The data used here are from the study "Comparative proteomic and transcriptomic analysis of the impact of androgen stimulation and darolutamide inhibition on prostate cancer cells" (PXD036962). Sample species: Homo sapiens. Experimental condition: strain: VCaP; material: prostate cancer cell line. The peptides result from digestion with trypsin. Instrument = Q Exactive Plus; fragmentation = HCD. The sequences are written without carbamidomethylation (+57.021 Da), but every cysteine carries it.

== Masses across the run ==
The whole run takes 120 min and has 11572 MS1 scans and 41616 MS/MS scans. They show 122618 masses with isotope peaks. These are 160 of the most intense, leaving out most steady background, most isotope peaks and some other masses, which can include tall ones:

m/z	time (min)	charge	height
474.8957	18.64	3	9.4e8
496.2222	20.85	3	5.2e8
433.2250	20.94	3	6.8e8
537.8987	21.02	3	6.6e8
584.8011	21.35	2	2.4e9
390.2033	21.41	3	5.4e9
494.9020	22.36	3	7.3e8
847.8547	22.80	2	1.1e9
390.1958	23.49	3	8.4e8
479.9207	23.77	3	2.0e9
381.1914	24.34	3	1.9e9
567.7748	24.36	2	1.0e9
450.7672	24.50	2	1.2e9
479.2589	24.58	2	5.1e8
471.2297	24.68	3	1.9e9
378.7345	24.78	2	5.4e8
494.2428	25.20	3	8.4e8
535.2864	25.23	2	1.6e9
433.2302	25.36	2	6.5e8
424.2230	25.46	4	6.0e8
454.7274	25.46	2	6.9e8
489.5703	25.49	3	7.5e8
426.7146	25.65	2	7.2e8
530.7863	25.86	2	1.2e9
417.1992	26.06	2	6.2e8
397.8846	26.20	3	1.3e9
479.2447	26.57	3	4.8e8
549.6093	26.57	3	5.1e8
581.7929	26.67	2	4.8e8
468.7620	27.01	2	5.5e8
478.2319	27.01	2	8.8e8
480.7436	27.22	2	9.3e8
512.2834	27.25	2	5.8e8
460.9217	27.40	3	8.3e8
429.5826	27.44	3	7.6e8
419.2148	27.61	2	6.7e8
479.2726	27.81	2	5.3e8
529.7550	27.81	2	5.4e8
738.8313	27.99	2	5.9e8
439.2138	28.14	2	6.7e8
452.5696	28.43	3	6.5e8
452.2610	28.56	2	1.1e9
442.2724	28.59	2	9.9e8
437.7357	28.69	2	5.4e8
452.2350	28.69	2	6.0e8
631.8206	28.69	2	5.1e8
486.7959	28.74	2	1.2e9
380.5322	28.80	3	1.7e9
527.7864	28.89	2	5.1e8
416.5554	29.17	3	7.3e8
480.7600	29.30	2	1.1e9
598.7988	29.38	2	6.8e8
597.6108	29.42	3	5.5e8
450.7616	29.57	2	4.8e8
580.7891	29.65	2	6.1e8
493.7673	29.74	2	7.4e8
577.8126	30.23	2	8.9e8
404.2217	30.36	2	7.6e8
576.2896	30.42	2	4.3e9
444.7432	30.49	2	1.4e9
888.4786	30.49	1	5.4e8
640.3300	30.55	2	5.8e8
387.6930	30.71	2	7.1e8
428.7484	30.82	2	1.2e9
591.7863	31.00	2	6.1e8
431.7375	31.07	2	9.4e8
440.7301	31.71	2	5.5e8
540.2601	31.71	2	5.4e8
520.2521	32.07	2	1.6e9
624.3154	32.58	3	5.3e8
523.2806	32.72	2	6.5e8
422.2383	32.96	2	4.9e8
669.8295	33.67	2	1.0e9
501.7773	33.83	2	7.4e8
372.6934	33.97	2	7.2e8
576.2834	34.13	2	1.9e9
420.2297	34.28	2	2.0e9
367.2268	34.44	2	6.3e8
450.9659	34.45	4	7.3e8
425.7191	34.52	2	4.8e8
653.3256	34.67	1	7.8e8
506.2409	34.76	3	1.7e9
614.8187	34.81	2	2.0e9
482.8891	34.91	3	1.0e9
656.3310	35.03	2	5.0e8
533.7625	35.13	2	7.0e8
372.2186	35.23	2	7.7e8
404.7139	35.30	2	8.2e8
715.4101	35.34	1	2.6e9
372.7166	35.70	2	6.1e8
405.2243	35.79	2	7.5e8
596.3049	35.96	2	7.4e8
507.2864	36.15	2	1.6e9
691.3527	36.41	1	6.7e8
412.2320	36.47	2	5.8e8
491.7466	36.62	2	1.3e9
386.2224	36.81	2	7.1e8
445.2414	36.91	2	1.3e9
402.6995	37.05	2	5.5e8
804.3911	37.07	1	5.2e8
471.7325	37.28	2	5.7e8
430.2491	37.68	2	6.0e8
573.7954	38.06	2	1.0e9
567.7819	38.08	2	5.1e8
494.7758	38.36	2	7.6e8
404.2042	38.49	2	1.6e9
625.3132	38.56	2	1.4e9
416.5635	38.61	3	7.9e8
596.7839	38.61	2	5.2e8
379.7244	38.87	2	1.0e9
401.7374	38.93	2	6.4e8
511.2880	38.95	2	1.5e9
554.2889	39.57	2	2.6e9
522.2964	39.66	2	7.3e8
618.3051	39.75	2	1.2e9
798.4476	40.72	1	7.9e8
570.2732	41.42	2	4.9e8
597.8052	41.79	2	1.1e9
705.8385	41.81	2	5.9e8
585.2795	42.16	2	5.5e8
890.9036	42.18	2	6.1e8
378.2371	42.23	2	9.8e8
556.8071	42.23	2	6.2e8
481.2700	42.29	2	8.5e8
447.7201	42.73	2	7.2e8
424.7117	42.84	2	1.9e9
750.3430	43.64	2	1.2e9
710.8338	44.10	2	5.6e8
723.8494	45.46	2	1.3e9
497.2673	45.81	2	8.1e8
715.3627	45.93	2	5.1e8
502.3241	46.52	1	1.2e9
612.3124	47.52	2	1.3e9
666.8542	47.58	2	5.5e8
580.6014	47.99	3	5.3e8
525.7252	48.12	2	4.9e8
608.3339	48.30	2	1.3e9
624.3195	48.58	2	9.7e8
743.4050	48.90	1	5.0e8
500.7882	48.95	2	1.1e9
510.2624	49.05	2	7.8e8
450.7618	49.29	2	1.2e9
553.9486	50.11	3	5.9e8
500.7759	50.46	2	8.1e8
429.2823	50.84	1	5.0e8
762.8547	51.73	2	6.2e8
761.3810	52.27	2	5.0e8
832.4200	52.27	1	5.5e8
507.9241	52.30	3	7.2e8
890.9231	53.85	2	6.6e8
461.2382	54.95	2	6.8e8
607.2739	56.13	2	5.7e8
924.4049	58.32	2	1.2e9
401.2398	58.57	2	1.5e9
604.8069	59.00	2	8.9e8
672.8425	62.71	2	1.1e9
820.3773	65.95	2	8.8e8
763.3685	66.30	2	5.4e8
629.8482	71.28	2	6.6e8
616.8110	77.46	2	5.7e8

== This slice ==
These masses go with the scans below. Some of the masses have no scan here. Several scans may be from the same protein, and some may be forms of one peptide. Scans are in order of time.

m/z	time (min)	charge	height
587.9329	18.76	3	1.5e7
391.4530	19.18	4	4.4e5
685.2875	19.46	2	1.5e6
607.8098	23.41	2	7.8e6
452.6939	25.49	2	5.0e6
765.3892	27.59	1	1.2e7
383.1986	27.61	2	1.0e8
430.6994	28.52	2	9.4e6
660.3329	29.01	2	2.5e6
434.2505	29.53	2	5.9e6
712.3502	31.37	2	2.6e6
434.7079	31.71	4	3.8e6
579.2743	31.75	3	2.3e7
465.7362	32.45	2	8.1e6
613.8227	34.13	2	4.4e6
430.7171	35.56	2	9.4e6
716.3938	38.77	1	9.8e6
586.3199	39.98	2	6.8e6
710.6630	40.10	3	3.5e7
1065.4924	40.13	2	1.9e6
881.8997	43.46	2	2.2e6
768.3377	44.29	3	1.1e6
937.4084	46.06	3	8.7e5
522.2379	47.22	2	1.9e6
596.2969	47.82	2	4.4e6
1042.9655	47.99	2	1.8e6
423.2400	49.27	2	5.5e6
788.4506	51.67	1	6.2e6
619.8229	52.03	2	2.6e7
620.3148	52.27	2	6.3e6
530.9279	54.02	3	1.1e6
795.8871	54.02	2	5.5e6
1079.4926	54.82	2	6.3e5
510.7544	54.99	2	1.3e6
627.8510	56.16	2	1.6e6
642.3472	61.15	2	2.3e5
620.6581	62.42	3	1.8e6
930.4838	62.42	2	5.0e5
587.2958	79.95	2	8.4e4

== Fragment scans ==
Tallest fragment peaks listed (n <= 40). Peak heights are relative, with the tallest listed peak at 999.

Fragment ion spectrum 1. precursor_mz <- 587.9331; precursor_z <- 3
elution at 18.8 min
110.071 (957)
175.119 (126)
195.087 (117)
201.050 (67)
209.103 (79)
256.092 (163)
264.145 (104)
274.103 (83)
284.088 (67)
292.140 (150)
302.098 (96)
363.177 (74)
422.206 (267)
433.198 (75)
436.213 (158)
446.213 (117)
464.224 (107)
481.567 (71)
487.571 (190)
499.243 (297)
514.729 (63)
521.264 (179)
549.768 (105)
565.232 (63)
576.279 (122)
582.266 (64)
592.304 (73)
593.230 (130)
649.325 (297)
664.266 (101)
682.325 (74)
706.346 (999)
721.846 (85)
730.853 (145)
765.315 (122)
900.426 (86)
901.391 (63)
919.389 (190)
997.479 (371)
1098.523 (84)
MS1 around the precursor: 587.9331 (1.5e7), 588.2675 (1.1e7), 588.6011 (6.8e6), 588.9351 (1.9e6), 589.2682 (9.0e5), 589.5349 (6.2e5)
Top hit: [Formyl]-GDTPGHATPGHGGATSSAR, probability 0.90
From: Splicing factor 3B subunit 1 (SF3B1, O75533)
Annotated peaks: y8+ (706.346); immonium H (110.071); y11+ (997.479); y11++ (499.243); y7+ (649.325); y9++ (422.206); y16+++ (487.571); b10+ (919.389); y5+ (521.264); internal PGH (292.140); y16++ (730.853); b6+ (593.230); y1+ (175.119); y13-H2O++ (576.279); b8+ (765.315); internal GH (195.087); internal PGHAT (464.224); y12++ (549.768); b7+ (664.266); b3+ (302.098); y10+ (900.426); y16-H2O++ (721.846); y12+ (1098.523); a3+ (274.103); internal HA (209.103); y15++ (682.325); internal PGHA (363.177); y6+ (592.304); b2+ (201.050); b3-H2O+ (284.088); a6+ (565.232)

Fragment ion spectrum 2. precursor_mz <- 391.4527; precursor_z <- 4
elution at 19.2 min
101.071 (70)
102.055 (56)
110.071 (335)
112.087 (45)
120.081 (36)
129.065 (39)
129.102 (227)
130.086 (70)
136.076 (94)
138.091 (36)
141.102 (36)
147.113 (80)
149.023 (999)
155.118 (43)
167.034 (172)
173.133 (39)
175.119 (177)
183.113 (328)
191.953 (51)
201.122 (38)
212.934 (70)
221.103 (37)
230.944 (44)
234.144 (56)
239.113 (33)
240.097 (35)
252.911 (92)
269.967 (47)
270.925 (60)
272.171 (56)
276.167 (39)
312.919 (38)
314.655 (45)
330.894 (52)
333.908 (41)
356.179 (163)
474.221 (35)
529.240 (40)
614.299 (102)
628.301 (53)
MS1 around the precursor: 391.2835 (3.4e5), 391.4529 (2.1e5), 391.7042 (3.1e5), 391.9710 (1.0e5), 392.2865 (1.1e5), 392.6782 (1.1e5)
Top hit: EVQQHTLVHQESK, probability 0.70
From: Zinc finger Y-chromosomal protein (ZFY, P08048), if the peptide is right
Annotated peaks: immonium H (110.071); y1-H2O+ (129.102); y1+ (147.113); y1-NH3+ (130.086); immonium Q (101.071); a1+ (102.055); y2+ (234.144); y5+ (628.301); y5++ (314.655); a2+ (201.122); y4-NH3+ (474.221)

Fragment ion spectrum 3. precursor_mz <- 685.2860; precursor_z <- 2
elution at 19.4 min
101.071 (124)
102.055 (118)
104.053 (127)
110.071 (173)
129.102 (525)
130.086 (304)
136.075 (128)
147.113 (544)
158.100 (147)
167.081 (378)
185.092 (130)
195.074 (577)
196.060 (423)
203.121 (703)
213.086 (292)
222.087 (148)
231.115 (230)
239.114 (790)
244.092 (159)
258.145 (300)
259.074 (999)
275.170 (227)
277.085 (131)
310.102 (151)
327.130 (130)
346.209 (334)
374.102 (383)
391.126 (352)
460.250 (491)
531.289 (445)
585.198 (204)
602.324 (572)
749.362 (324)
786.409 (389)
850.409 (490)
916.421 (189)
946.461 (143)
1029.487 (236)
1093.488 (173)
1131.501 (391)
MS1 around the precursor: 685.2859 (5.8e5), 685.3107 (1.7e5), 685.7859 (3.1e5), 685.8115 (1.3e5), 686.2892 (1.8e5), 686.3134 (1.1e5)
Top hit: EM[Oxidation]DQTM[Oxidation]AANAQK, probability 0.90
From: UMP-CMP kinase (CMPK1, P30085)
Annotated peaks: b2-H2O+ (259.074); y6+ (602.324); y1+ (147.113); y1-H2O+ (129.102); y4+ (460.250); y8+ (850.409); y5+ (531.289); y8-CH4SO+ (786.409); b3-H2O+ (374.102); internal M[Oxidation]DQ (391.126); y3+ (346.209); y7+ (749.362); y1-NH3+ (130.086); y2-NH3+ (258.145); b2-CH4SO+ (213.086); y10-CH4SO+ (1029.487); y2+ (275.170); y10+ (1093.488); internal DQ (244.092); b2+ (277.085); immonium M (104.053); immonium Q (101.071); a1+ (102.055)

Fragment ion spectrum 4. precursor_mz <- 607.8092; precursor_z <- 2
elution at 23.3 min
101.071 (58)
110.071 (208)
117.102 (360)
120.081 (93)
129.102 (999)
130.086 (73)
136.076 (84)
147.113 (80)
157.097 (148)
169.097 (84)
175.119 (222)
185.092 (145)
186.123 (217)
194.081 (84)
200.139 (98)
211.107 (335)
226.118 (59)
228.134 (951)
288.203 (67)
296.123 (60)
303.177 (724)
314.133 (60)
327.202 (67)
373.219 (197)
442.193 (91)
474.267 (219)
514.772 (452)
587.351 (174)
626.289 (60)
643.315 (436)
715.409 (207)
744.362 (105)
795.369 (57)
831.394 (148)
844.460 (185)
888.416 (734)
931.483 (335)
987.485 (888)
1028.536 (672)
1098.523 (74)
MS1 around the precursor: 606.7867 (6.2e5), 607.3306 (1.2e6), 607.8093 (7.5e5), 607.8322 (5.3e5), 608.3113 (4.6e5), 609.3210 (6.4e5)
Top hit: VQVGSTPQDQR, probability 0.99
From: Sphingomyelin phosphodiesterase 3 (SMPD3, Q9NY59)
Annotated peaks: internal VG-CO (129.102); b2+ (228.134); y9+ (987.485); y8+ (888.416); y2+ (303.177); y5+ (643.315); b2-NH3+ (211.107); y1+ (175.119); internal VG (157.097); y7+ (831.394); y6+ (744.362); a2+ (200.139); internal TPQD (442.193); y10-NH3+ (1098.523); b3+ (327.202); y5-NH3+ (626.289); internal PQ (226.118); immonium Q (101.071)

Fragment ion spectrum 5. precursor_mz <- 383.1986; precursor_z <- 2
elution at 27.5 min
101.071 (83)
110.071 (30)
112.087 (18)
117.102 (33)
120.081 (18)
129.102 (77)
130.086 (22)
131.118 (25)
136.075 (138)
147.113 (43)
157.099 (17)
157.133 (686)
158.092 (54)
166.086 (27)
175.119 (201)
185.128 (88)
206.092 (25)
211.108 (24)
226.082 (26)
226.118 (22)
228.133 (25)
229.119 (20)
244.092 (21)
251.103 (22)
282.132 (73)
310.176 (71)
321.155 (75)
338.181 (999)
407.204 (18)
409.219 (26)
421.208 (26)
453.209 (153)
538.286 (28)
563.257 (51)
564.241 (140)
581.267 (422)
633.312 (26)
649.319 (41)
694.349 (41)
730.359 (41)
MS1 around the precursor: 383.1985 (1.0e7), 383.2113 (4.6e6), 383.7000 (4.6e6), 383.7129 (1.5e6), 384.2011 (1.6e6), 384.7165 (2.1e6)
Top hit: ALGDYAR, probability 0.90 or ALGDAYR, probability 0.05
The peaks leave doubt about the order of one residue pair.
From: Proline-rich protein 35 (PRR35, P0CG20)
Annotated peaks for the leading candidate: a2+ (157.133); y5+ (581.267); y1+ (175.119); y5-NH3+ (564.241); immonium Y (136.075); b2+ (185.128); y5-H2O++ (282.132); y1-NH3+ (158.092); y5-H2O+ (563.257); y6+ (694.349); y3+ (409.219); immonium R-NH3 (112.087)

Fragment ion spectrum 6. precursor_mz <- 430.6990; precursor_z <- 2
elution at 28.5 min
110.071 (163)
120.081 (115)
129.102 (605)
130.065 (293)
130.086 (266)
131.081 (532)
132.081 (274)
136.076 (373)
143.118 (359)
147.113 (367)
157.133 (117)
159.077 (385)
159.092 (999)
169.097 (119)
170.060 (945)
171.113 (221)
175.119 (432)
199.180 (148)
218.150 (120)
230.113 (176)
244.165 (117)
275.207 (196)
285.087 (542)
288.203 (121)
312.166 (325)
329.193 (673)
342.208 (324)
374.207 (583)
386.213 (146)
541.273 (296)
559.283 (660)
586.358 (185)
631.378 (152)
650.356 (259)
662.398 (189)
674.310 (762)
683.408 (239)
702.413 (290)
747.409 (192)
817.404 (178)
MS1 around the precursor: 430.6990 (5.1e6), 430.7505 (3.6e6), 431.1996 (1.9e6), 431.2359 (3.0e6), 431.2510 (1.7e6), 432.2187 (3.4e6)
Top hit: WDETPGR, probability 0.80
From: Splicing factor 3B subunit 1 (SF3B1, O75533), if the peptide is right
Annotated peaks: immonium W (159.092); y6+ (674.310); y3+ (329.193); y5+ (559.283); y1+ (175.119); y3-NH3+ (312.166); y5-H2O+ (541.273)

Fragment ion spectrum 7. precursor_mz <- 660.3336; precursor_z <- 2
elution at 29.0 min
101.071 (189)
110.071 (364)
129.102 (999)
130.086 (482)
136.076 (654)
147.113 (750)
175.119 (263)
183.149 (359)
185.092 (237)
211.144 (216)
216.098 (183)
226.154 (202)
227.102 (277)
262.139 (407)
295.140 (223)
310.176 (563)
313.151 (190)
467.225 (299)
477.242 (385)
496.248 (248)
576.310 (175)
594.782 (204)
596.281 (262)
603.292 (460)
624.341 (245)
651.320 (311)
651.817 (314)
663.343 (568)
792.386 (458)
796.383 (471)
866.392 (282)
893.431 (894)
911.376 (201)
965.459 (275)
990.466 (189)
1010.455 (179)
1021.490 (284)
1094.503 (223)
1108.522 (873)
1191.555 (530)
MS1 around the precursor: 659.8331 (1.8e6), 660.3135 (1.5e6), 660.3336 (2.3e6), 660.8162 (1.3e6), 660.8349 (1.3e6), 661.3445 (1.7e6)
Top hit: KPEVTCTLEDK, probability 0.90
From: Transcription elongation factor A protein-like 4 (TCEAL4, Q96EI5)
Annotated peaks: y1-H2O+ (129.102); y1+ (147.113); y10+ (1191.555); y1-NH3+ (130.086); y2+ (262.139); prec-NH3++ (651.817); prec-H2O++ (651.320); y7+ (866.392); y8+ (965.459); y10++ (596.281); y9+ (1094.503); b2+ (226.154)
Probable co-eluting peptide: LPSQTESVTSNR (2+), giving y1+ (175.119); b2+ (211.144); y4+ (477.242); y5+ (576.310); y6+ (663.343); y7+ (792.386); y8+ (893.431); y9+ (1021.490); y10+ (1108.522)

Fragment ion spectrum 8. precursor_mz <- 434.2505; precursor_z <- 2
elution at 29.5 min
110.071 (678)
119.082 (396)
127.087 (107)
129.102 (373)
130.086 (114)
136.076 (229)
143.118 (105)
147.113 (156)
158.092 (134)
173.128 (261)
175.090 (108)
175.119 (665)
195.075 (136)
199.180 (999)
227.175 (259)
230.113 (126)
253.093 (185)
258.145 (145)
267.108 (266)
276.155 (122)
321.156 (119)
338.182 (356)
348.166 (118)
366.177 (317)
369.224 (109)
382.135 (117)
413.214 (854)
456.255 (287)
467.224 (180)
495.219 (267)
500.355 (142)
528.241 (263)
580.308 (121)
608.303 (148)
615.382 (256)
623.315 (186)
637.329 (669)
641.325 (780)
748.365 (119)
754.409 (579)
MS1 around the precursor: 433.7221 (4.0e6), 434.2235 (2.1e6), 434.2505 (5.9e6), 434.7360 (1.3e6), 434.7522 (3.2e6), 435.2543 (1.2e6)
Top hit: ILLDHEK, probability 0.99
From: Arginine--tRNA ligase, cytoplasmic (RARS1, P54136)
Annotated peaks: a2+ (199.180); y3+ (413.214); y5+ (641.325); immonium H (110.071); y6+ (754.409); y1-H2O+ (129.102); internal LDH (366.177); internal LDHE (495.219); internal HE (267.108); y4+ (528.241); b2+ (227.175); y5-H2O+ (623.315); internal DH (253.093); y1+ (147.113); y2-H2O+ (258.145); y2+ (276.155); internal DHE (382.135); y1-NH3+ (130.086)

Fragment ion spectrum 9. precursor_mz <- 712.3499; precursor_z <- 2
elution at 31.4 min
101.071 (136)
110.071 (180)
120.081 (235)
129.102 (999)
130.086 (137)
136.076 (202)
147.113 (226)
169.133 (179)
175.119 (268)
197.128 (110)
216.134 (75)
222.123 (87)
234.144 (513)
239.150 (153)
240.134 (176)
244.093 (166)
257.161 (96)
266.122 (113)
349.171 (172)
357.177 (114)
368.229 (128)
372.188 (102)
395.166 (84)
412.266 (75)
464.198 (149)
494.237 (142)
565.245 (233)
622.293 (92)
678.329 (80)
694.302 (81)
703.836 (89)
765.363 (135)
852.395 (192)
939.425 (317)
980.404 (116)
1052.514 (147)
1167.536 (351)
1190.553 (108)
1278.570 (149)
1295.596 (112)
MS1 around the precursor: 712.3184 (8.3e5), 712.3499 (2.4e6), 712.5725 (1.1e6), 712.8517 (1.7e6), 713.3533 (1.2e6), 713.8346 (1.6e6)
Top hit: KQDLSSSLTDDSK, probability 0.99
From: Dual E2 ubiquitin-conjugating enzyme/E3 ubiquitin-protein ligase BIRC6 (BIRC6, Q9NR09)
Annotated peaks: y1-H2O+ (129.102); y2+ (234.144); y11+ (1167.536); y9+ (939.425); y5+ (565.245); y1+ (147.113); y8+ (852.395); b2-NH3+ (240.134); y3+ (349.171); internal QD (244.093); b2-H2O+ (239.150); y4+ (464.198); y12-NH3+ (1278.570); y10+ (1052.514); y1-NH3+ (130.086); immonium Q (101.071); y7+ (765.363); internal QDL (357.177); y12+ (1295.596); b11+ (1190.553); b3+ (372.188); b2+ (257.161); prec-NH3++ (703.836); y6+ (678.329); y2-H2O+ (216.134)

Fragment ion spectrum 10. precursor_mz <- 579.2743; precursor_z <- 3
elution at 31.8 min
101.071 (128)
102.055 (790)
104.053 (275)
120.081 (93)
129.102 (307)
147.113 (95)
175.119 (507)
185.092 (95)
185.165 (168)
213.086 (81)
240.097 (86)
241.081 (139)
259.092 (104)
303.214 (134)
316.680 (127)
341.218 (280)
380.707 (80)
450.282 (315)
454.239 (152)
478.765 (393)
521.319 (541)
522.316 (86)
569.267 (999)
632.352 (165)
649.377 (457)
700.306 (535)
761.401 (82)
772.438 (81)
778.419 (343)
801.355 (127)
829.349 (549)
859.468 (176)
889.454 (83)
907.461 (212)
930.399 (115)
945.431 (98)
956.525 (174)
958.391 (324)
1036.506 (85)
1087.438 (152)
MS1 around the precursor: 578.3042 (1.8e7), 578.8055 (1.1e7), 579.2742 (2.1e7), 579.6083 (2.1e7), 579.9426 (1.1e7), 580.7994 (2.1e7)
Top hit: RPAEDMEEEQAFKR, probability 0.99
From: Heterogeneous nuclear ribonucleoprotein K (HNRNPK, P61978)
Annotated peaks: b5+ (569.267); immonium E (102.055); b7+ (829.349); y4+ (521.319); b6+ (700.306); y1+ (175.119); y5+ (649.377); y6+ (778.419); b8+ (958.391); y3+ (450.282); immonium M (104.053); y7+ (907.461); y5-NH3+ (632.352); b9+ (1087.438); b4+ (454.239); internal EE-H2O (241.081); y2+ (303.214); immonium Q (101.071); y5-NH3++ (316.680); a7+ (801.355); a8+ (930.399); internal EE (259.092); immonium F (120.081); y8+ (1036.506); y7-H2O+ (889.454); y6-H2O++ (380.707)

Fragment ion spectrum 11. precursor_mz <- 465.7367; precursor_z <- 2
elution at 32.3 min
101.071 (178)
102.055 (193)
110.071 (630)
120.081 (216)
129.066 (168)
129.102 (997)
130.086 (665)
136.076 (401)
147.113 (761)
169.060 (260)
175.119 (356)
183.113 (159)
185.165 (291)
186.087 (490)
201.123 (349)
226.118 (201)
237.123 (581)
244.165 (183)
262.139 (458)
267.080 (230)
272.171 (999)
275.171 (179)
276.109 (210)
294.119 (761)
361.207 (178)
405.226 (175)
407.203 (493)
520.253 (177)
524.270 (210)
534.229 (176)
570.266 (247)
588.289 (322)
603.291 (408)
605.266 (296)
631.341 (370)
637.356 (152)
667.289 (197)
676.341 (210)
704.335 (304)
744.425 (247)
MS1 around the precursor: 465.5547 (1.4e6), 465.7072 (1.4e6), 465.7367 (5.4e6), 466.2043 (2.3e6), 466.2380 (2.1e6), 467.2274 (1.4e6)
Top hit: [Formyl]-QHLYVDK, probability 0.85
From: Succinate--CoA ligase [ADP/GDP-forming] subunit alpha, mitochondrial (SUCLG1, P53597)
Annotated peaks: y1-H2O+ (129.102); y1+ (147.113); b2+ (294.119); y1-NH3+ (130.086); immonium H (110.071); b3+ (407.203); y2+ (262.139); immonium Y (136.076); b4+ (570.266); b2-H2O+ (276.109); y4+ (524.270); y3+ (361.207); immonium Q (101.071); a1+ (129.066); y5+ (637.356)

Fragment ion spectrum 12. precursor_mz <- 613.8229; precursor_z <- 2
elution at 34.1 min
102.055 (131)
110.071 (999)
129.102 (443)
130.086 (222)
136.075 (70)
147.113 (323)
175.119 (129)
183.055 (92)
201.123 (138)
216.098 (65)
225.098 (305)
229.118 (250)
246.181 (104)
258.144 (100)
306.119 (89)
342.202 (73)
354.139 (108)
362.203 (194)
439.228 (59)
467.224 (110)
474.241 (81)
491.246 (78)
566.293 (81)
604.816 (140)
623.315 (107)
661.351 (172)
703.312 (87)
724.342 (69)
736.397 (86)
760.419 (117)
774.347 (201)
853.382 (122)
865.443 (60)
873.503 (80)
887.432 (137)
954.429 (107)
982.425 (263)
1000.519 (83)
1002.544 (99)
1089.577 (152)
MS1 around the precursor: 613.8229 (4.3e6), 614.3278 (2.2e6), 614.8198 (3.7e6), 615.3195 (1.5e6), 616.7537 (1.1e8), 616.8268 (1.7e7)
Top hit: HSEIVGLESQK, probability 0.99
From: Chromodomain-helicase-DNA-binding protein 6 (CHD6, Q8TD26)
Annotated peaks: immonium H (110.071); y1-H2O+ (129.102); y1+ (147.113); b2+ (225.098); y1-NH3+ (130.086); y3+ (362.203); y6+ (661.351); y10+ (1089.577); prec-H2O++ (604.816); immonium E (102.055); y7+ (760.419); b4+ (467.224); b3+ (354.139); b6+ (623.315); y2-NH3+ (258.144); y9+ (1002.544); b7+ (736.397); b5+ (566.293); y8+ (873.503); y4+ (491.246); internal SQ (216.098); b8+ (865.443); a4+ (439.228)
Probable co-eluting peptide: VEIIANDQGNR (2+), giving y1+ (175.119); b2+ (229.118); b3+ (342.202); y4+ (474.241); y6+ (703.312); y7+ (774.347); y8+ (887.432); y9+ (1000.519)

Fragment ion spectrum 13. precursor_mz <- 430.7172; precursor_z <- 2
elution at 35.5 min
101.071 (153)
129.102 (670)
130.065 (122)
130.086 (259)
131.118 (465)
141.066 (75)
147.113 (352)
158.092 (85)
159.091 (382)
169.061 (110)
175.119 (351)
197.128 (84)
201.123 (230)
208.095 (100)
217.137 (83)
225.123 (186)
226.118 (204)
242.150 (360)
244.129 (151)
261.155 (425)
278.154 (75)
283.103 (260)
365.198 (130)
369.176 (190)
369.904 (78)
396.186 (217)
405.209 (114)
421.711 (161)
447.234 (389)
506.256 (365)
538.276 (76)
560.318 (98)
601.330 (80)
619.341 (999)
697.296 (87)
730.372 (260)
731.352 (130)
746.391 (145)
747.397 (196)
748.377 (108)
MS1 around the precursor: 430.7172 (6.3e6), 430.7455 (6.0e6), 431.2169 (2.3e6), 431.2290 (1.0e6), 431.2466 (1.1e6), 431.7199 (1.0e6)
Top hit: QGDIWNK, probability 0.99
From: Stalled ribosome sensor GCN1 (GCN1, Q92616)
Annotated peaks: y1-H2O+ (129.102); y2+ (261.155); y3+ (447.234); immonium W (159.091); y1+ (147.113); b3-H2O+ (283.103); y1-NH3+ (130.086); b4-H2O+ (396.186); prec-H2O++ (421.711); a1+ (101.071); y2-NH3+ (244.129); b2-NH3+ (169.061); y4+ (560.318); b6-NH3+ (697.296); a2+ (158.092)
Probable co-eluting peptide: LQLTTER (2+), giving y1+ (175.119); b2+ (242.150); y3+ (405.209); y4+ (506.256); y5+ (619.341); y6+ (747.397)

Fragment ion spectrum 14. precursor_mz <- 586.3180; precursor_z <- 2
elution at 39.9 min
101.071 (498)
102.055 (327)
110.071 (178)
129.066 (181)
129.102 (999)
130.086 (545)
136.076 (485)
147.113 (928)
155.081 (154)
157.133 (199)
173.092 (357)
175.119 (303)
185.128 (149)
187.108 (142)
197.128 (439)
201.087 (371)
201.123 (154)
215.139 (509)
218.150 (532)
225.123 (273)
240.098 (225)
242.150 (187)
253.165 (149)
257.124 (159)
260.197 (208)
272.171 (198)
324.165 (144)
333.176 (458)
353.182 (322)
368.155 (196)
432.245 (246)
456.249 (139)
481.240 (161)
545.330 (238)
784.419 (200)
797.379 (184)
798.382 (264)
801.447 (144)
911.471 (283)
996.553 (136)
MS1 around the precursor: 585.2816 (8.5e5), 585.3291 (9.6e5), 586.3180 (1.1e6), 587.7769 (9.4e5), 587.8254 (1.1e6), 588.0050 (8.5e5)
Top hit: ELQQQLVDAK, probability 0.99
From: Gamma-taxilin (TXLNG, Q9NUQ3)
Annotated peaks: y1-H2O+ (129.102); y1+ (147.113); y1-NH3+ (130.086); y2+ (218.150); a2+ (215.139); immonium Q (101.071); y3+ (333.176); a1+ (102.055); b3-H2O+ (353.182); b2-H2O+ (225.123); y4+ (432.245); y5+ (545.330); y7-NH3+ (784.419); internal LQ (242.150); b4-H2O+ (481.240); internal QQ (257.124); y2-NH3+ (201.123); y7+ (801.447); y8-H2O++ (456.249)

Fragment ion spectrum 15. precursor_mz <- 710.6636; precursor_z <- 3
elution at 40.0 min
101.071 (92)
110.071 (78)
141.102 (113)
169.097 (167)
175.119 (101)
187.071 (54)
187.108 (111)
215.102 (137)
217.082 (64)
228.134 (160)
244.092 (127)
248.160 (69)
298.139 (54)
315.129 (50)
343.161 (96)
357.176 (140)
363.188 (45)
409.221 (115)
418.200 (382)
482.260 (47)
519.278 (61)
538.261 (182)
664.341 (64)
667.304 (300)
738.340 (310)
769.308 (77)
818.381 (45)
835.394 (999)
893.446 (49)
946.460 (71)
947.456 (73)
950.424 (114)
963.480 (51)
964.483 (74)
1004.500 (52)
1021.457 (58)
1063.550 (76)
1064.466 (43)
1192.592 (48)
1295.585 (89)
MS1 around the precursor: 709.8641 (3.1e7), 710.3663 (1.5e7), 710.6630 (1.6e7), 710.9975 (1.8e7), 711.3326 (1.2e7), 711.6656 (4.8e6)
Top hit: VDQALHTQTDADPAEEYAR, probability 0.99
From: Thimet oligopeptidase (THOP1, P52888)
Annotated peaks: y7+ (835.394); y7++ (418.200); y6+ (738.340); y5+ (667.304); y4+ (538.261); internal PA (169.097); b2+ (215.102); internal DQ (244.092); y3+ (409.221); y8+ (950.424); internal PA-CO (141.102); a2+ (187.108); y1+ (175.119); b3+ (343.161); immonium Q (101.071); b12+ (1295.585); immonium H (110.071); b6+ (664.341); internal TD (217.082); y9+ (1021.457); internal PAE (298.139); internal DA (187.071); internal DQA (315.129); b8+ (893.446)

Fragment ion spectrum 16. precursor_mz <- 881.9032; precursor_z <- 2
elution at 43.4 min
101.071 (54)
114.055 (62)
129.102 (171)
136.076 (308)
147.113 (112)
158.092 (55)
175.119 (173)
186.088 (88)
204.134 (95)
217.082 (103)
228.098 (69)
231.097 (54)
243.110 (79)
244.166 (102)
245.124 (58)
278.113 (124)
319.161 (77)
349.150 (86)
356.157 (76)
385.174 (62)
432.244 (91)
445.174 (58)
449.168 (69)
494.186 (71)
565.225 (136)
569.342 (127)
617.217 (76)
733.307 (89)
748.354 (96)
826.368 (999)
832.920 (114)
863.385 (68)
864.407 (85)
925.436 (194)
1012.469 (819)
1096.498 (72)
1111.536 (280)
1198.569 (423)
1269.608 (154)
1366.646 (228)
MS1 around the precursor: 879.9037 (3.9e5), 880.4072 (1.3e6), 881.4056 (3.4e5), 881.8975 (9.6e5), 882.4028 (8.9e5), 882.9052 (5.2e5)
Top hit: TDYNASVSVPD[Dehydrated]SSGPER, probability 0.40 or TDYNASVSVPDSSGPE[Dehydrated]R, probability 0.15 or TDYNASVSVPDS[Dehydrated]SGPER, probability 0.15 or TDYNASVSVPDSS[Dehydrated]GPER, probability 0.15
Localization is not certain.
From: Heterogeneous nuclear ribonucleoprotein K (HNRNPK, P61978)
Annotated peaks for the leading candidate: y8+ (826.368); y10+ (1012.469); y12+ (1198.569); immonium Y (136.076); y11+ (1111.536); y9+ (925.436); y1+ (175.119); y13+ (1269.608); b5+ (565.225); internal YN (278.113); b2+ (217.082); internal NA (186.088); internal YNA (349.150); b4+ (494.186); y1-NH3+ (158.092)

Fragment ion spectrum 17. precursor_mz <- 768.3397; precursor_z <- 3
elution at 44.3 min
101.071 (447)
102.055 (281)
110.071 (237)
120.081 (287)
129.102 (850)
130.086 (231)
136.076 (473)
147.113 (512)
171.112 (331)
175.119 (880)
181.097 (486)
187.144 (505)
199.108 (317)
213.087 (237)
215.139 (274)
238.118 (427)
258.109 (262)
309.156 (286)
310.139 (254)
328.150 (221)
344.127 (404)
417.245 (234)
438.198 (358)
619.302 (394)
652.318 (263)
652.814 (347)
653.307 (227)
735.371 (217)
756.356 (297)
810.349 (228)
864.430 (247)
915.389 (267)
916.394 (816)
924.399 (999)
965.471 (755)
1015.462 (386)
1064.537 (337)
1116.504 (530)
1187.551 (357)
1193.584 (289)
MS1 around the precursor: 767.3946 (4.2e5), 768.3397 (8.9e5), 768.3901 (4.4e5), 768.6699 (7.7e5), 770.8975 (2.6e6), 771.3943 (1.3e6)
Top hit: AGPTEPMDTSEATVCHSDLER, probability 0.99
From: Calcineurin-binding protein cabin-1 (CABIN1, Q9Y6J0)
Annotated peaks: y16++ (924.399); y1+ (175.119); y7+ (916.394); y9+ (1116.504); internal PT-H2O (181.097); a2+ (101.071); internal PMD (344.127); y5+ (619.302); y8+ (1015.462); b5-H2O+ (438.198); y10+ (1187.551); internal PT-CO (171.112); internal PT (199.108); y6+ (756.356); b4-H2O+ (309.156); immonium E (102.055); y16-H2O++ (915.389); internal PTE-H2O (310.139); immonium H (110.071); y3+ (417.245); y14++ (810.349); internal PTE (328.150)

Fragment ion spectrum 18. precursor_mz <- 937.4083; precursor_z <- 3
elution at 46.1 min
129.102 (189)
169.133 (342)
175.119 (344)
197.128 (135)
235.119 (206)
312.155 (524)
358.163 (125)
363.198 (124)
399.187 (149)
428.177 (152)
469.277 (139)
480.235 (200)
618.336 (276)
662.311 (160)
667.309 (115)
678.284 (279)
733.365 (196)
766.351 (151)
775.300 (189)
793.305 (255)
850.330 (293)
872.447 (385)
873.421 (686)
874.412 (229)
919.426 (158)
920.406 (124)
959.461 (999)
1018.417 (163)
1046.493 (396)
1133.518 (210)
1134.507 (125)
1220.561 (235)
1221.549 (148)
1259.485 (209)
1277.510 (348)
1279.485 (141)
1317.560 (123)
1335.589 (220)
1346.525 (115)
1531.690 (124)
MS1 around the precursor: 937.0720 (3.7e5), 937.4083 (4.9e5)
Top hit: HPGDEAAN[Deamidated]GPASGDPVDSSSPEDACIVR at M+2, probability 0.90
From: Sphingomyelin phosphodiesterase 3 (SMPD3, Q9NY59)
Annotated peaks: y8+ (959.461); internal DPV (312.155); y9+ (1046.493); b14+ (1277.510); y1+ (175.119); internal PV-CO (169.133); b9+ (850.330); b7+ (678.284); y5+ (618.336); b8+ (793.305); y11+ (1220.561); y12+ (1335.589); y10+ (1133.518); b14-H2O+ (1259.485); b2+ (235.119); y8++ (480.235); y6+ (733.365); b8-H2O+ (775.300); b11+ (1018.417); internal PASGD (428.177); y14++ (766.351); internal PVDS (399.187); internal PV (197.128); y14+ (1531.690); b27++ (1317.560)

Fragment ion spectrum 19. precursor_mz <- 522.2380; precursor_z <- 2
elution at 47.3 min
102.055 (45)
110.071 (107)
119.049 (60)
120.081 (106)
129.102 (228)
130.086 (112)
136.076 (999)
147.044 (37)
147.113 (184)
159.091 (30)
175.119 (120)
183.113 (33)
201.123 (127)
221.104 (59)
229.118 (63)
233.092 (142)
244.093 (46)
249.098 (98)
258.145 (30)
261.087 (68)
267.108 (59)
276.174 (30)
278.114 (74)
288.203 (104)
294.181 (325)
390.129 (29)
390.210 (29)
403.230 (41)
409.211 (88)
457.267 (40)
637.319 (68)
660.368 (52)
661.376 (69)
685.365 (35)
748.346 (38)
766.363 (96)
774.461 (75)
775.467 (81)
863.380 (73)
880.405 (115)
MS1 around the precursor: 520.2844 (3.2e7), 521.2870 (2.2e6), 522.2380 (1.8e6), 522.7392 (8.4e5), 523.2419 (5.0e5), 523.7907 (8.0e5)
Top hit: YNEDLDFK, probability 0.99
From: Chromodomain-helicase-DNA-binding protein 6 (CHD6, Q8TD26)
Annotated peaks: immonium Y (136.076); y2+ (294.181); y1-H2O+ (129.102); y1+ (147.113); internal DL-CO (201.123); y7+ (880.405); y1-NH3+ (130.086); immonium F (120.081); y6+ (766.363); y3+ (409.211); b2+ (278.114); y7-NH3+ (863.380); b2-NH3+ (261.087); y5+ (637.319); internal DL (229.118); internal NE (244.093); immonium E (102.055); y6-H2O+ (748.346); b3-NH3+ (390.129)

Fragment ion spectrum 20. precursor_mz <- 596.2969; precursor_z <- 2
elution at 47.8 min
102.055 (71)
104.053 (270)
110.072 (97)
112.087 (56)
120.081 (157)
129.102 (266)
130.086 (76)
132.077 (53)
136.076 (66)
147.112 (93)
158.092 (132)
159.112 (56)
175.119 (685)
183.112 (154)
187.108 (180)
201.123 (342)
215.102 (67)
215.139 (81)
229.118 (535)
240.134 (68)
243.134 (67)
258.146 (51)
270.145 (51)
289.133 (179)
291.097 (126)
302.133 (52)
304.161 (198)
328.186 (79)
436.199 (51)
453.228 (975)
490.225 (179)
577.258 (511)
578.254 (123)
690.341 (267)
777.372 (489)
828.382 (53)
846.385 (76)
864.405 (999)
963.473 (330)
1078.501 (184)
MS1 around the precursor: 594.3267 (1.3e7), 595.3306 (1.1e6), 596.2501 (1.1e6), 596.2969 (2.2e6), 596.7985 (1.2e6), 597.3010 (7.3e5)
Top hit: LDVSSLSGEER, probability 0.99
From: Chromodomain-helicase-DNA-binding protein 6 (CHD6, Q8TD26)
Annotated peaks: y8+ (864.405); y1+ (175.119); b2+ (229.118); y5+ (577.258); y7+ (777.372); a2+ (201.123); y9+ (963.473); y6+ (690.341); y2+ (304.161); y10+ (1078.501); internal VS (187.108); y4+ (490.225); y5++ (289.133); y1-NH3+ (158.092); b3+ (328.186); immonium E (102.055); internal LSG-H2O (240.134); internal DV (215.102); immonium R-NH3 (112.087); internal VS-CO (159.112); internal DVS (302.133); internal LSG (258.146)

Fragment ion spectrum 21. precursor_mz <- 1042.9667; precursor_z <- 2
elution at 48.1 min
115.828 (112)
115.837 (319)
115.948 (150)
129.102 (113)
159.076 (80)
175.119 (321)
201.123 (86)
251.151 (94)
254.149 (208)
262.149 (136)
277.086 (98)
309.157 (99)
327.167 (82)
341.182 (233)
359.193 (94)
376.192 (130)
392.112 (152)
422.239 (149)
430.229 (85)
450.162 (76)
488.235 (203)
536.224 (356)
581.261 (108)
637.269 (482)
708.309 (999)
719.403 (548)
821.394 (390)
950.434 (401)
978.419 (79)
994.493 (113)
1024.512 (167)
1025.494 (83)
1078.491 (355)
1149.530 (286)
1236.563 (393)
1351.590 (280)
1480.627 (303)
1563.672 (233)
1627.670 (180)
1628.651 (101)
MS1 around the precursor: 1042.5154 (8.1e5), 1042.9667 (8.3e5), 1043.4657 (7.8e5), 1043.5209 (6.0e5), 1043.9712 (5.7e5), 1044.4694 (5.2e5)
Top hit: GTLSVM[Oxidation]EDSAQEIATCNSR, probability 0.99
From: Basal cell adhesion molecule (BCAM, P50895)
Annotated peaks: y6+ (708.309); y5+ (637.269); y8+ (950.434); y11+ (1236.563); y7+ (821.394); y4+ (536.224); y9+ (1078.491); y1+ (175.119); y13+ (1480.627); y10+ (1149.530); y12+ (1351.590); b4-H2O+ (341.182); y14-CH4SO+ (1563.672); b3-H2O+ (254.149); y14+ (1627.670); internal M[Oxidation]ED (392.112); y2+ (262.149); y3+ (376.192); internal M[Oxidation]E (277.086); b4+ (359.193); internal LS (201.123); b2+ (159.076)

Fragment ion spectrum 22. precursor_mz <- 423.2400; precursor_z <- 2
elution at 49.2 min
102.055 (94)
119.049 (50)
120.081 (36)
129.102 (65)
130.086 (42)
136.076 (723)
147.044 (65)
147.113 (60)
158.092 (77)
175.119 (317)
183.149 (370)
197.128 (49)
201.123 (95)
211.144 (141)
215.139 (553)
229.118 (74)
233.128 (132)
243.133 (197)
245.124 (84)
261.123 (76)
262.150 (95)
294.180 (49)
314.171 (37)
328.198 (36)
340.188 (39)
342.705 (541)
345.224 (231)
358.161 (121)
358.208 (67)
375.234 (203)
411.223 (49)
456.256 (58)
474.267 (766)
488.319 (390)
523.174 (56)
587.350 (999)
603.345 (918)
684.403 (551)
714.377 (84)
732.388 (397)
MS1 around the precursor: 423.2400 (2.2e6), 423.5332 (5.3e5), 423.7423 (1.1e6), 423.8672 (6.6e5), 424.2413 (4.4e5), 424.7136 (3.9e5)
Top hit: LEDILSR, probability 0.95
From: E3 ubiquitin-protein ligase HECTD1 (HECTD1, Q9ULT8) (or a close relative)
Annotated peaks: y5+ (603.345); a2+ (215.139); y6+ (732.388); y4+ (488.319); y1+ (175.119); y3+ (375.234); b2+ (243.133); b3+ (358.161); y2+ (262.150); immonium E (102.055); y2-NH3+ (245.124); y6-H2O+ (714.377); y1-NH3+ (158.092); y3-NH3+ (358.208)

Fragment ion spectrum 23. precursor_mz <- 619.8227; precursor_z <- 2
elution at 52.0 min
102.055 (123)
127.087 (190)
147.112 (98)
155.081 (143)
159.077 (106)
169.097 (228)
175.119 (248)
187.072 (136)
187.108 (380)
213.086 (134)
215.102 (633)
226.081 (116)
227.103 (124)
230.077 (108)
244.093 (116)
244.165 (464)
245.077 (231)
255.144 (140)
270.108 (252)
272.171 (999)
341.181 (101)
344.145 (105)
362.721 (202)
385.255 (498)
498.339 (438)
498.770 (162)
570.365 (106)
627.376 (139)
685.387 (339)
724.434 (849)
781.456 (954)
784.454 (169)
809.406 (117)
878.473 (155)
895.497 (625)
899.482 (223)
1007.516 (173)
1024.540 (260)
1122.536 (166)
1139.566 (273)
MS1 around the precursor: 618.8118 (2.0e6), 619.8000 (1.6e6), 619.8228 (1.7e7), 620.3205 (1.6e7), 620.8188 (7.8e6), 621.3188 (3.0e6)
Top hit: VDENGPELLPR, probability 0.99
From: Stalled ribosome sensor GCN1 (GCN1, Q92616)
Annotated peaks: y2+ (272.171); y7+ (781.456); y6+ (724.434); b2+ (215.102); y8+ (895.497); y3+ (385.255); y4+ (498.339); a2+ (187.108); y10+ (1139.566); y9+ (1024.540); y1+ (175.119); internal DE (245.077); y6++ (362.721); internal GP-CO (127.087); y9-NH3+ (1007.516); y10-NH3+ (1122.536); y8-NH3+ (878.473); internal GP (155.081); y2-NH3+ (255.144); y5+ (627.376); internal PE (227.103); immonium E (102.055); b3+ (344.145)
Probable co-eluting peptide: GEGPDVDVNLPK (2+), giving y1+ (147.112); b2+ (187.072); b3+ (244.093); y2+ (244.165); y6+ (685.387); y7+ (784.454); y8+ (899.482)

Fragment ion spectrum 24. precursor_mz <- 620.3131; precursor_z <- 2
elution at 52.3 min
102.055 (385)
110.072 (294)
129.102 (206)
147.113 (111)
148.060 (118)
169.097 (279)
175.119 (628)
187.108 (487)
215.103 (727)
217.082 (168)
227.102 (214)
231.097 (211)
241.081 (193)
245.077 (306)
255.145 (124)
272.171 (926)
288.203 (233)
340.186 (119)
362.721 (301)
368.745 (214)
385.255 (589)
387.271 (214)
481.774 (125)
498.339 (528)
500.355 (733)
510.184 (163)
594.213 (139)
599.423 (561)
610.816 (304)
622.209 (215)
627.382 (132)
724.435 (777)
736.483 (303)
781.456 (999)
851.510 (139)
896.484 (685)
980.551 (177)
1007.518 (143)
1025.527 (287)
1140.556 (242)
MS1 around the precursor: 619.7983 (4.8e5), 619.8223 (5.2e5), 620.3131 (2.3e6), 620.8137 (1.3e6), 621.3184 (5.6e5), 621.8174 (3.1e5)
Against scan 23, this peptide measures about 0.98 Da heavier. Recurring here: scan 23's y1+, y2+, y3+, y4+, y5+, y6+, y6++ and y7+. Moved by the same mass: scan 23's y8+ to 896.484, y9+ to 1025.527, y10+ to 1140.556.
Top hit: VDEN[Deamidated]GPELLPR, probability 0.99
From: Stalled ribosome sensor GCN1 (GCN1, Q92616)
Annotated peaks: y7+ (781.456); y2+ (272.171); y6+ (724.435); b2+ (215.103); y8+ (896.484); y1+ (175.119); y3+ (385.255); y4+ (498.339); a2+ (187.108); immonium E (102.055); internal DE (245.077); y6++ (362.721); y9+ (1025.527); y10+ (1140.556); internal PE (227.102); internal DE-CO (217.082); y9-H2O+ (1007.518); y5+ (627.382); y2-NH3+ (255.145); internal PEL (340.186)

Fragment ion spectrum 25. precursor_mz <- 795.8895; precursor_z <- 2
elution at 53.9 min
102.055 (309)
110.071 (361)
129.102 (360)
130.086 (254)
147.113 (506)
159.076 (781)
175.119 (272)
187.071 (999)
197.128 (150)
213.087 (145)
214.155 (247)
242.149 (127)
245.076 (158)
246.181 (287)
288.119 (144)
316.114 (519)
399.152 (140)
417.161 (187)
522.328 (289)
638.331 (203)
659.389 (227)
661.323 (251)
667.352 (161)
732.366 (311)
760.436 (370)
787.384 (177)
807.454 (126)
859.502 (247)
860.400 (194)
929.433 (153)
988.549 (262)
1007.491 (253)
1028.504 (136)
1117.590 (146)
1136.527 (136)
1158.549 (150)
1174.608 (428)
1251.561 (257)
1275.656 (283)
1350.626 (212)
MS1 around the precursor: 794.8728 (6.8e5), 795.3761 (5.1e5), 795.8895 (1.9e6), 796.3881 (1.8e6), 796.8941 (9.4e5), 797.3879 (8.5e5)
Top hit: DAETGEEVTHYLVK, probability 0.99
From: Chromodomain-helicase-DNA-binding protein 6 (CHD6, Q8TD26)
Annotated peaks: b2+ (187.071); a2+ (159.076); b3+ (316.114); y1+ (147.113); y10+ (1174.608); y6+ (760.436); immonium H (110.071); y1-H2O+ (129.102); immonium E (102.055); y4+ (522.328); y2+ (246.181); y11+ (1275.656); y8+ (988.549); y1-NH3+ (130.086); y7+ (859.502); y5+ (659.389); y11++ (638.331); b4+ (417.161); y9+ (1117.590); a3+ (288.119); b4-H2O+ (399.152)
Probable co-eluting peptide: QLVDEFQASGGVGER (2+), giving y1+ (175.119); b2+ (242.149); y7+ (661.323); y8+ (732.366); y10+ (1007.491); y11+ (1136.527); y12+ (1251.561); y13+ (1350.626)

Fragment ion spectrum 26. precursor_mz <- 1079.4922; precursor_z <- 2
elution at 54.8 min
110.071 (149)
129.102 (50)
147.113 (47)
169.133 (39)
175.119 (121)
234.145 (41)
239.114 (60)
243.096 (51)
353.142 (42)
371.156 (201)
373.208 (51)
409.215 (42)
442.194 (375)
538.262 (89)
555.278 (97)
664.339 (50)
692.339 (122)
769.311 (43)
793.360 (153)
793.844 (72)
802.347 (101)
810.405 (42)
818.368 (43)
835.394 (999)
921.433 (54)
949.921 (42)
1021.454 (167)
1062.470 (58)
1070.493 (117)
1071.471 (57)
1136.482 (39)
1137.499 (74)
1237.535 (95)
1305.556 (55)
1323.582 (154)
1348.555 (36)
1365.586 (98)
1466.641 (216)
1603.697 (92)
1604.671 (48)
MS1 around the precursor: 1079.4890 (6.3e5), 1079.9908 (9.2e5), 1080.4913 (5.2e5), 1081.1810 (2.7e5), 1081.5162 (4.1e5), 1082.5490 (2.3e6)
Against scan 15, the neutral mass is about 28.00 Da heavier. The peaks in common include that scan's y1+, y3+, y4+, y7+ and y9+. Shifted by that mass: that scan's b2+ to 243.096, b3+ to 371.156, b6+ to 692.339, b8+ to 921.433, b12+ to 1323.582.
Top hit: [Formyl]-VDQALHTQTDADPAEEYAR, probability 0.85
From: Thimet oligopeptidase (THOP1, P52888)
Annotated peaks: y7+ (835.394); b4+ (442.194); y13+ (1466.641); b3+ (371.156); y9+ (1021.454); b12+ (1323.582); immonium H (110.071); b6+ (692.339); y1+ (175.119); prec-H2O++ (1070.493); y14++ (802.347); y12+ (1365.586); b5+ (555.278); y11+ (1237.535); y14+ (1603.697); y4+ (538.262); b10+ (1137.499); y14-NH3++ (793.844); internal HT (239.114); b12-H2O+ (1305.556); b8+ (921.433); b2+ (243.096); a6+ (664.339); y7-NH3+ (818.368); y17-NH3++ (949.921); y3+ (409.215); b3-H2O+ (353.142); y10+ (1136.482); y12-NH3+ (1348.555)

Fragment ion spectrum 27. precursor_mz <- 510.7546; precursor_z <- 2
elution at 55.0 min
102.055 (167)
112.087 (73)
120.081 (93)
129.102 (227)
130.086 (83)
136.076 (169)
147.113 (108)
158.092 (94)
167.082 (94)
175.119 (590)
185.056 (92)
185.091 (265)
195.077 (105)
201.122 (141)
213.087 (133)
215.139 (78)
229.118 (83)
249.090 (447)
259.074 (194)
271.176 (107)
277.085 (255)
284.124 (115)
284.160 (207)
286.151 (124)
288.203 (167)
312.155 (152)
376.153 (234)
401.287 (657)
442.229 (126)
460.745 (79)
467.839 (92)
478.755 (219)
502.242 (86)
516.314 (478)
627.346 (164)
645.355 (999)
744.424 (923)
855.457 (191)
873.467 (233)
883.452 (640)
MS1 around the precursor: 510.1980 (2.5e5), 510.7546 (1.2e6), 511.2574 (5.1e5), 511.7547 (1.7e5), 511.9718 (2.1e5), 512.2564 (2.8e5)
Top hit: M[Oxidation]EVEDLLR, probability 0.99
From: Chromodomain-helicase-DNA-binding protein 6 (CHD6, Q8TD26)
Annotated peaks: y5+ (645.355); y6+ (744.424); y3+ (401.287); y1+ (175.119); y4+ (516.314); a2+ (249.090); b2+ (277.085); b3+ (376.153); y7+ (873.467); prec-CH4SO++ (478.755); b2-H2O+ (259.074); y7-H2O+ (855.457); immonium E (102.055); y2+ (288.203); y5-H2O+ (627.346); b3-CH4SO+ (312.155); internal EV-CO (201.122); b2-CH4SO+ (213.087); y2-NH3+ (271.176); y1-NH3+ (158.092); prec-NH3++ (502.242); internal EV (229.118); immonium R-NH3 (112.087)

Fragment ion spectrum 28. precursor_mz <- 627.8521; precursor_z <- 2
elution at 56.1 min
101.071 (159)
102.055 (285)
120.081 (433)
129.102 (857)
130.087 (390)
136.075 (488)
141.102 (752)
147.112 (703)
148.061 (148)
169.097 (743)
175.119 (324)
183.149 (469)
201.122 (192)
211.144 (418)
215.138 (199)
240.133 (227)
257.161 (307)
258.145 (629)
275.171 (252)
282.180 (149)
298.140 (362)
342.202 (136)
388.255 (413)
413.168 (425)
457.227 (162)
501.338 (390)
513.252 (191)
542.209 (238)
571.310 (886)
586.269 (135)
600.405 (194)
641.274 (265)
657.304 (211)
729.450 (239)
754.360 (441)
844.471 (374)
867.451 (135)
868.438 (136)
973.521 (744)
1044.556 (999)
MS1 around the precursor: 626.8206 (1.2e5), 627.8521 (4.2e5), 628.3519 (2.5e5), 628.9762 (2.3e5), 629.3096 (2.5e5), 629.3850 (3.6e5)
Top hit: LPAEDEVLLQK, probability 0.99
From: Serine/threonine-protein phosphatase 2A regulatory subunit B'' subunit gamma (PPP2R3C, Q969Q6)
Annotated peaks: y9+ (1044.556); y10++ (571.310); y1-H2O+ (129.102); internal PA-CO (141.102); y8+ (973.521); internal PA (169.097); y1+ (147.112); y2-NH3+ (258.145); a2+ (183.149); b7+ (754.360); internal PAED (413.168); b2+ (211.144); y3+ (388.255); y1-NH3+ (130.087); y4+ (501.338); y7+ (844.471); internal PAE (298.140); y2-H2O+ (257.161); immonium E (102.055); internal PAEDEV (641.274); y2+ (275.171); y6+ (729.450); internal PAEDE (542.209); y5+ (600.405); internal DEVL (457.227); immonium Q (101.071); b3+ (282.180); internal EVL (342.202); b8+ (867.451)

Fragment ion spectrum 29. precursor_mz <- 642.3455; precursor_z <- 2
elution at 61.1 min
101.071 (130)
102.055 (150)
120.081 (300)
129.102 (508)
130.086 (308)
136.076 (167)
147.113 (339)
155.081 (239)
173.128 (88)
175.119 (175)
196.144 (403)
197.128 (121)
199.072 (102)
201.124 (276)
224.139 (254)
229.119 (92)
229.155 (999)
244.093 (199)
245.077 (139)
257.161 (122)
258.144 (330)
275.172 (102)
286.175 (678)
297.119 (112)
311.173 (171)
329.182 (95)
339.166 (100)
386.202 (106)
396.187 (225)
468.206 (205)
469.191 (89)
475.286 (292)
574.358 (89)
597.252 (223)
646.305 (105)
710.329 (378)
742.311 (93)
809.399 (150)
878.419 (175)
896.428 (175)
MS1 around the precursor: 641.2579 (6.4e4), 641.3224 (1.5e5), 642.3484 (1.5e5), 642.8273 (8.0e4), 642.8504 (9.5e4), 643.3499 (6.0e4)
Top hit: [Gln->pyro-Glu]-QENIELGEKLK, probability 0.90
From: Gamma-taxilin (TXLNG, Q9NUQ3)
Annotated peaks: y1-H2O+ (129.102); b6+ (710.329); y1+ (147.113); y1-NH3+ (130.086); b5+ (597.252); b4+ (468.206); immonium E (102.055); immonium Q (101.071); y5+ (574.358)

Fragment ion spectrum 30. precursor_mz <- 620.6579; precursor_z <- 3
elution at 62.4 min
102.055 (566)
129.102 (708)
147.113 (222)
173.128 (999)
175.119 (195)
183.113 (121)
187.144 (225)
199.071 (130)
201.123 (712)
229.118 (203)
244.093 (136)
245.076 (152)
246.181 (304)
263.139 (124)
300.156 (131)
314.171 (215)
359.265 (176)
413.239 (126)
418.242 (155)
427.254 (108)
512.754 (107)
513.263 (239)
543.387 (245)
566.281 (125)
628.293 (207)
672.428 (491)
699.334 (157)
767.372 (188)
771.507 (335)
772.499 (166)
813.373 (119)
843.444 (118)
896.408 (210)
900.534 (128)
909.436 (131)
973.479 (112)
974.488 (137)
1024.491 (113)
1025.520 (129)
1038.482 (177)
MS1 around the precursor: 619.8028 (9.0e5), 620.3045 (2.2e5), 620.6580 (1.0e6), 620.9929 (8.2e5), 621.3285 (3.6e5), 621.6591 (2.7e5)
Top hit: ESSKVDANEEVEALIVK, probability 0.90
From: Multidrug resistance-associated protein 1 (ABCC1, P33527)
Annotated peaks: y1-H2O+ (129.102); a1+ (102.055); y6+ (672.428); y2+ (246.181); y5+ (543.387); b5-H2O+ (513.263); y1+ (147.113); internal EAL (314.171); b6-H2O+ (628.293); y3+ (359.265); b7-H2O+ (699.334); internal VEA (300.156); b2-H2O+ (199.071); y8+ (900.534); internal VEAL (413.239); b8-H2O+ (813.373); internal EALI (427.254)

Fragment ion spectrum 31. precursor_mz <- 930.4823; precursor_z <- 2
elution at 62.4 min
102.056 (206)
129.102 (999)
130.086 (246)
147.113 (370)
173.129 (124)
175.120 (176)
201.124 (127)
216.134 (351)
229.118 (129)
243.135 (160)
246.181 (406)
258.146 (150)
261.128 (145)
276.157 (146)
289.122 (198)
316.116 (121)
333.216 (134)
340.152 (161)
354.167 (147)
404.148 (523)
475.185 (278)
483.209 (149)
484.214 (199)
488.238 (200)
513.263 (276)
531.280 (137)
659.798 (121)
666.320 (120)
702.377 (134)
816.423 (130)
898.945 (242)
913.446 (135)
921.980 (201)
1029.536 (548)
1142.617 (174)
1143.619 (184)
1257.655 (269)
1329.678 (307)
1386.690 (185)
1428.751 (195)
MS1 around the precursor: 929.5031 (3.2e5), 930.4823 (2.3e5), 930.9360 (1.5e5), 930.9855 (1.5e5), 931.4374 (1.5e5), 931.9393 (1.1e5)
Top hit: ESSKVDANEEVEALIVK, probability 0.90
From: Multidrug resistance-associated protein 1 (ABCC1, P33527)
Annotated peaks: y1-H2O+ (129.102); y2+ (246.181); y1+ (147.113); y12+ (1329.678); b5-H2O+ (513.263); y1-NH3+ (130.086); a1+ (102.056); prec-NH3++ (921.980); y13+ (1428.751); y10+ (1143.619); b5+ (531.280)

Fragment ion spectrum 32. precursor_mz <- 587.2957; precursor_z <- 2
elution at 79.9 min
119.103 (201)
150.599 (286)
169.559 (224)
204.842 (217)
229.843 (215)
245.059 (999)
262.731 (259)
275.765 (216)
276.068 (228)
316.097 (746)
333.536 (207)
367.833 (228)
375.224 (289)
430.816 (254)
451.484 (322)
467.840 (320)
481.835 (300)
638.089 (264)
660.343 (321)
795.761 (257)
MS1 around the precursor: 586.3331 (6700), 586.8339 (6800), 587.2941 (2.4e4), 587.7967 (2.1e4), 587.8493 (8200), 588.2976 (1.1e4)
Top hit: no reliable match

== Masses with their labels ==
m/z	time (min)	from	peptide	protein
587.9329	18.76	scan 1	[Formyl]-GDTPGHATPGHGGATSSAR	SF3B1
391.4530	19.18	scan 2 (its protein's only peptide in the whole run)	EVQQHTLVHQESK (uncertain)	ZFY, if the peptide is right (rests on one peptide)
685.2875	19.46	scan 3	EM[Oxidation]DQTM[Oxidation]AANAQK	CMPK1
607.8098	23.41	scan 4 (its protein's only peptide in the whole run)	VQVGSTPQDQR	SMPD3 (rests on one peptide)
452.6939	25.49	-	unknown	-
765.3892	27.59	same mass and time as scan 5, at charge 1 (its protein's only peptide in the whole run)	ALGDYAR	PRR35 (rests on one peptide)
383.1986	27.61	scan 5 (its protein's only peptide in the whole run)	ALGDYAR	PRR35 (rests on one peptide)
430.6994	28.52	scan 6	WDETPGR (uncertain)	SF3B1, if the peptide is right
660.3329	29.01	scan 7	KPEVTCTLEDK	TCEAL4
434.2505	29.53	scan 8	ILLDHEK	RARS1
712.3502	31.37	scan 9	KQDLSSSLTDDSK	BIRC6
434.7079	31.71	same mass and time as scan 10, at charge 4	RPAEDMEEEQAFKR	HNRNPK
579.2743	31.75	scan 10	RPAEDMEEEQAFKR	HNRNPK
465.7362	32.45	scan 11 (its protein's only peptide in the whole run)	[Formyl]-QHLYVDK	SUCLG1 (rests on one peptide)
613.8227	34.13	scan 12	HSEIVGLESQK	CHD6
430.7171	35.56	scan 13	QGDIWNK	GCN1
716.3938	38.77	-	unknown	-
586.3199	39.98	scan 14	ELQQQLVDAK	TXLNG
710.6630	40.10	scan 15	VDQALHTQTDADPAEEYAR	THOP1
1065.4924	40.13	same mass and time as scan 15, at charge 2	VDQALHTQTDADPAEEYAR	THOP1
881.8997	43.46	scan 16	TDYNASVSVPD[Dehydrated]SSGPER (site uncertain)	HNRNPK
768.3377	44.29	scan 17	AGPTEPMDTSEATVCHSDLER	CABIN1
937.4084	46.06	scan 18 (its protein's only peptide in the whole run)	HPGDEAAN[Deamidated]GPASGDPVDSSSPEDACIVR at M+2	SMPD3 (rests on one peptide)
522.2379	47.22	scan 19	YNEDLDFK	CHD6
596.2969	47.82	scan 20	LDVSSLSGEER	CHD6
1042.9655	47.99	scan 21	GTLSVM[Oxidation]EDSAQEIATCNSR	BCAM
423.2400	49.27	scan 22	LEDILSR	HECTD1 (or a close relative)
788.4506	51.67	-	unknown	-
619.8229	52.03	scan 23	VDENGPELLPR	GCN1
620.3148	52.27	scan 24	VDEN[Deamidated]GPELLPR	GCN1
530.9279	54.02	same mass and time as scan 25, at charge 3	DAETGEEVTHYLVK	CHD6
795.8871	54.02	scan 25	DAETGEEVTHYLVK	CHD6
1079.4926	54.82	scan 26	[Formyl]-VDQALHTQTDADPAEEYAR	THOP1
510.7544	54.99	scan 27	M[Oxidation]EVEDLLR	CHD6
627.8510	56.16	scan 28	LPAEDEVLLQK	PPP2R3C
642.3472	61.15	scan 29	[Gln->pyro-Glu]-QENIELGEKLK	TXLNG
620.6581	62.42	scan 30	ESSKVDANEEVEALIVK	ABCC1
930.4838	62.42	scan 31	ESSKVDANEEVEALIVK	ABCC1
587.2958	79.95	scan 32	unknown	-

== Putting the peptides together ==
- Scans 4 and 18: 2 peptides of Sphingomyelin phosphodiesterase 3 (SMPD3, Q9NY59). These scans cover residues 219-246 and 442-452 of its 655 residues.
- Scans 10 and 16: 2 peptides of Heterogeneous nuclear ribonucleoprotein K (HNRNPK, P61978). These scans cover residues 22-35 and 70-86 of its 463 residues.
- Scans 12, 19, 20, 25 and 27: 5 peptides of Chromodomain-helicase-DNA-binding protein 6 (CHD6, Q8TD26). These scans cover residues 247-254, 388-401, 950-957, 2396-2406 and 2644-2654 of its 2715 residues.
- Scans 13, 23 and 24: 2 peptides of Stalled ribosome sensor GCN1 (GCN1, Q92616). These scans cover residues 135-141 and 1027-1037 of its 2671 residues.
- Scans 14 and 29: 2 peptides of Gamma-taxilin (TXLNG, Q9NUQ3). These scans cover residues 267-277 and 298-307 of its 528 residues.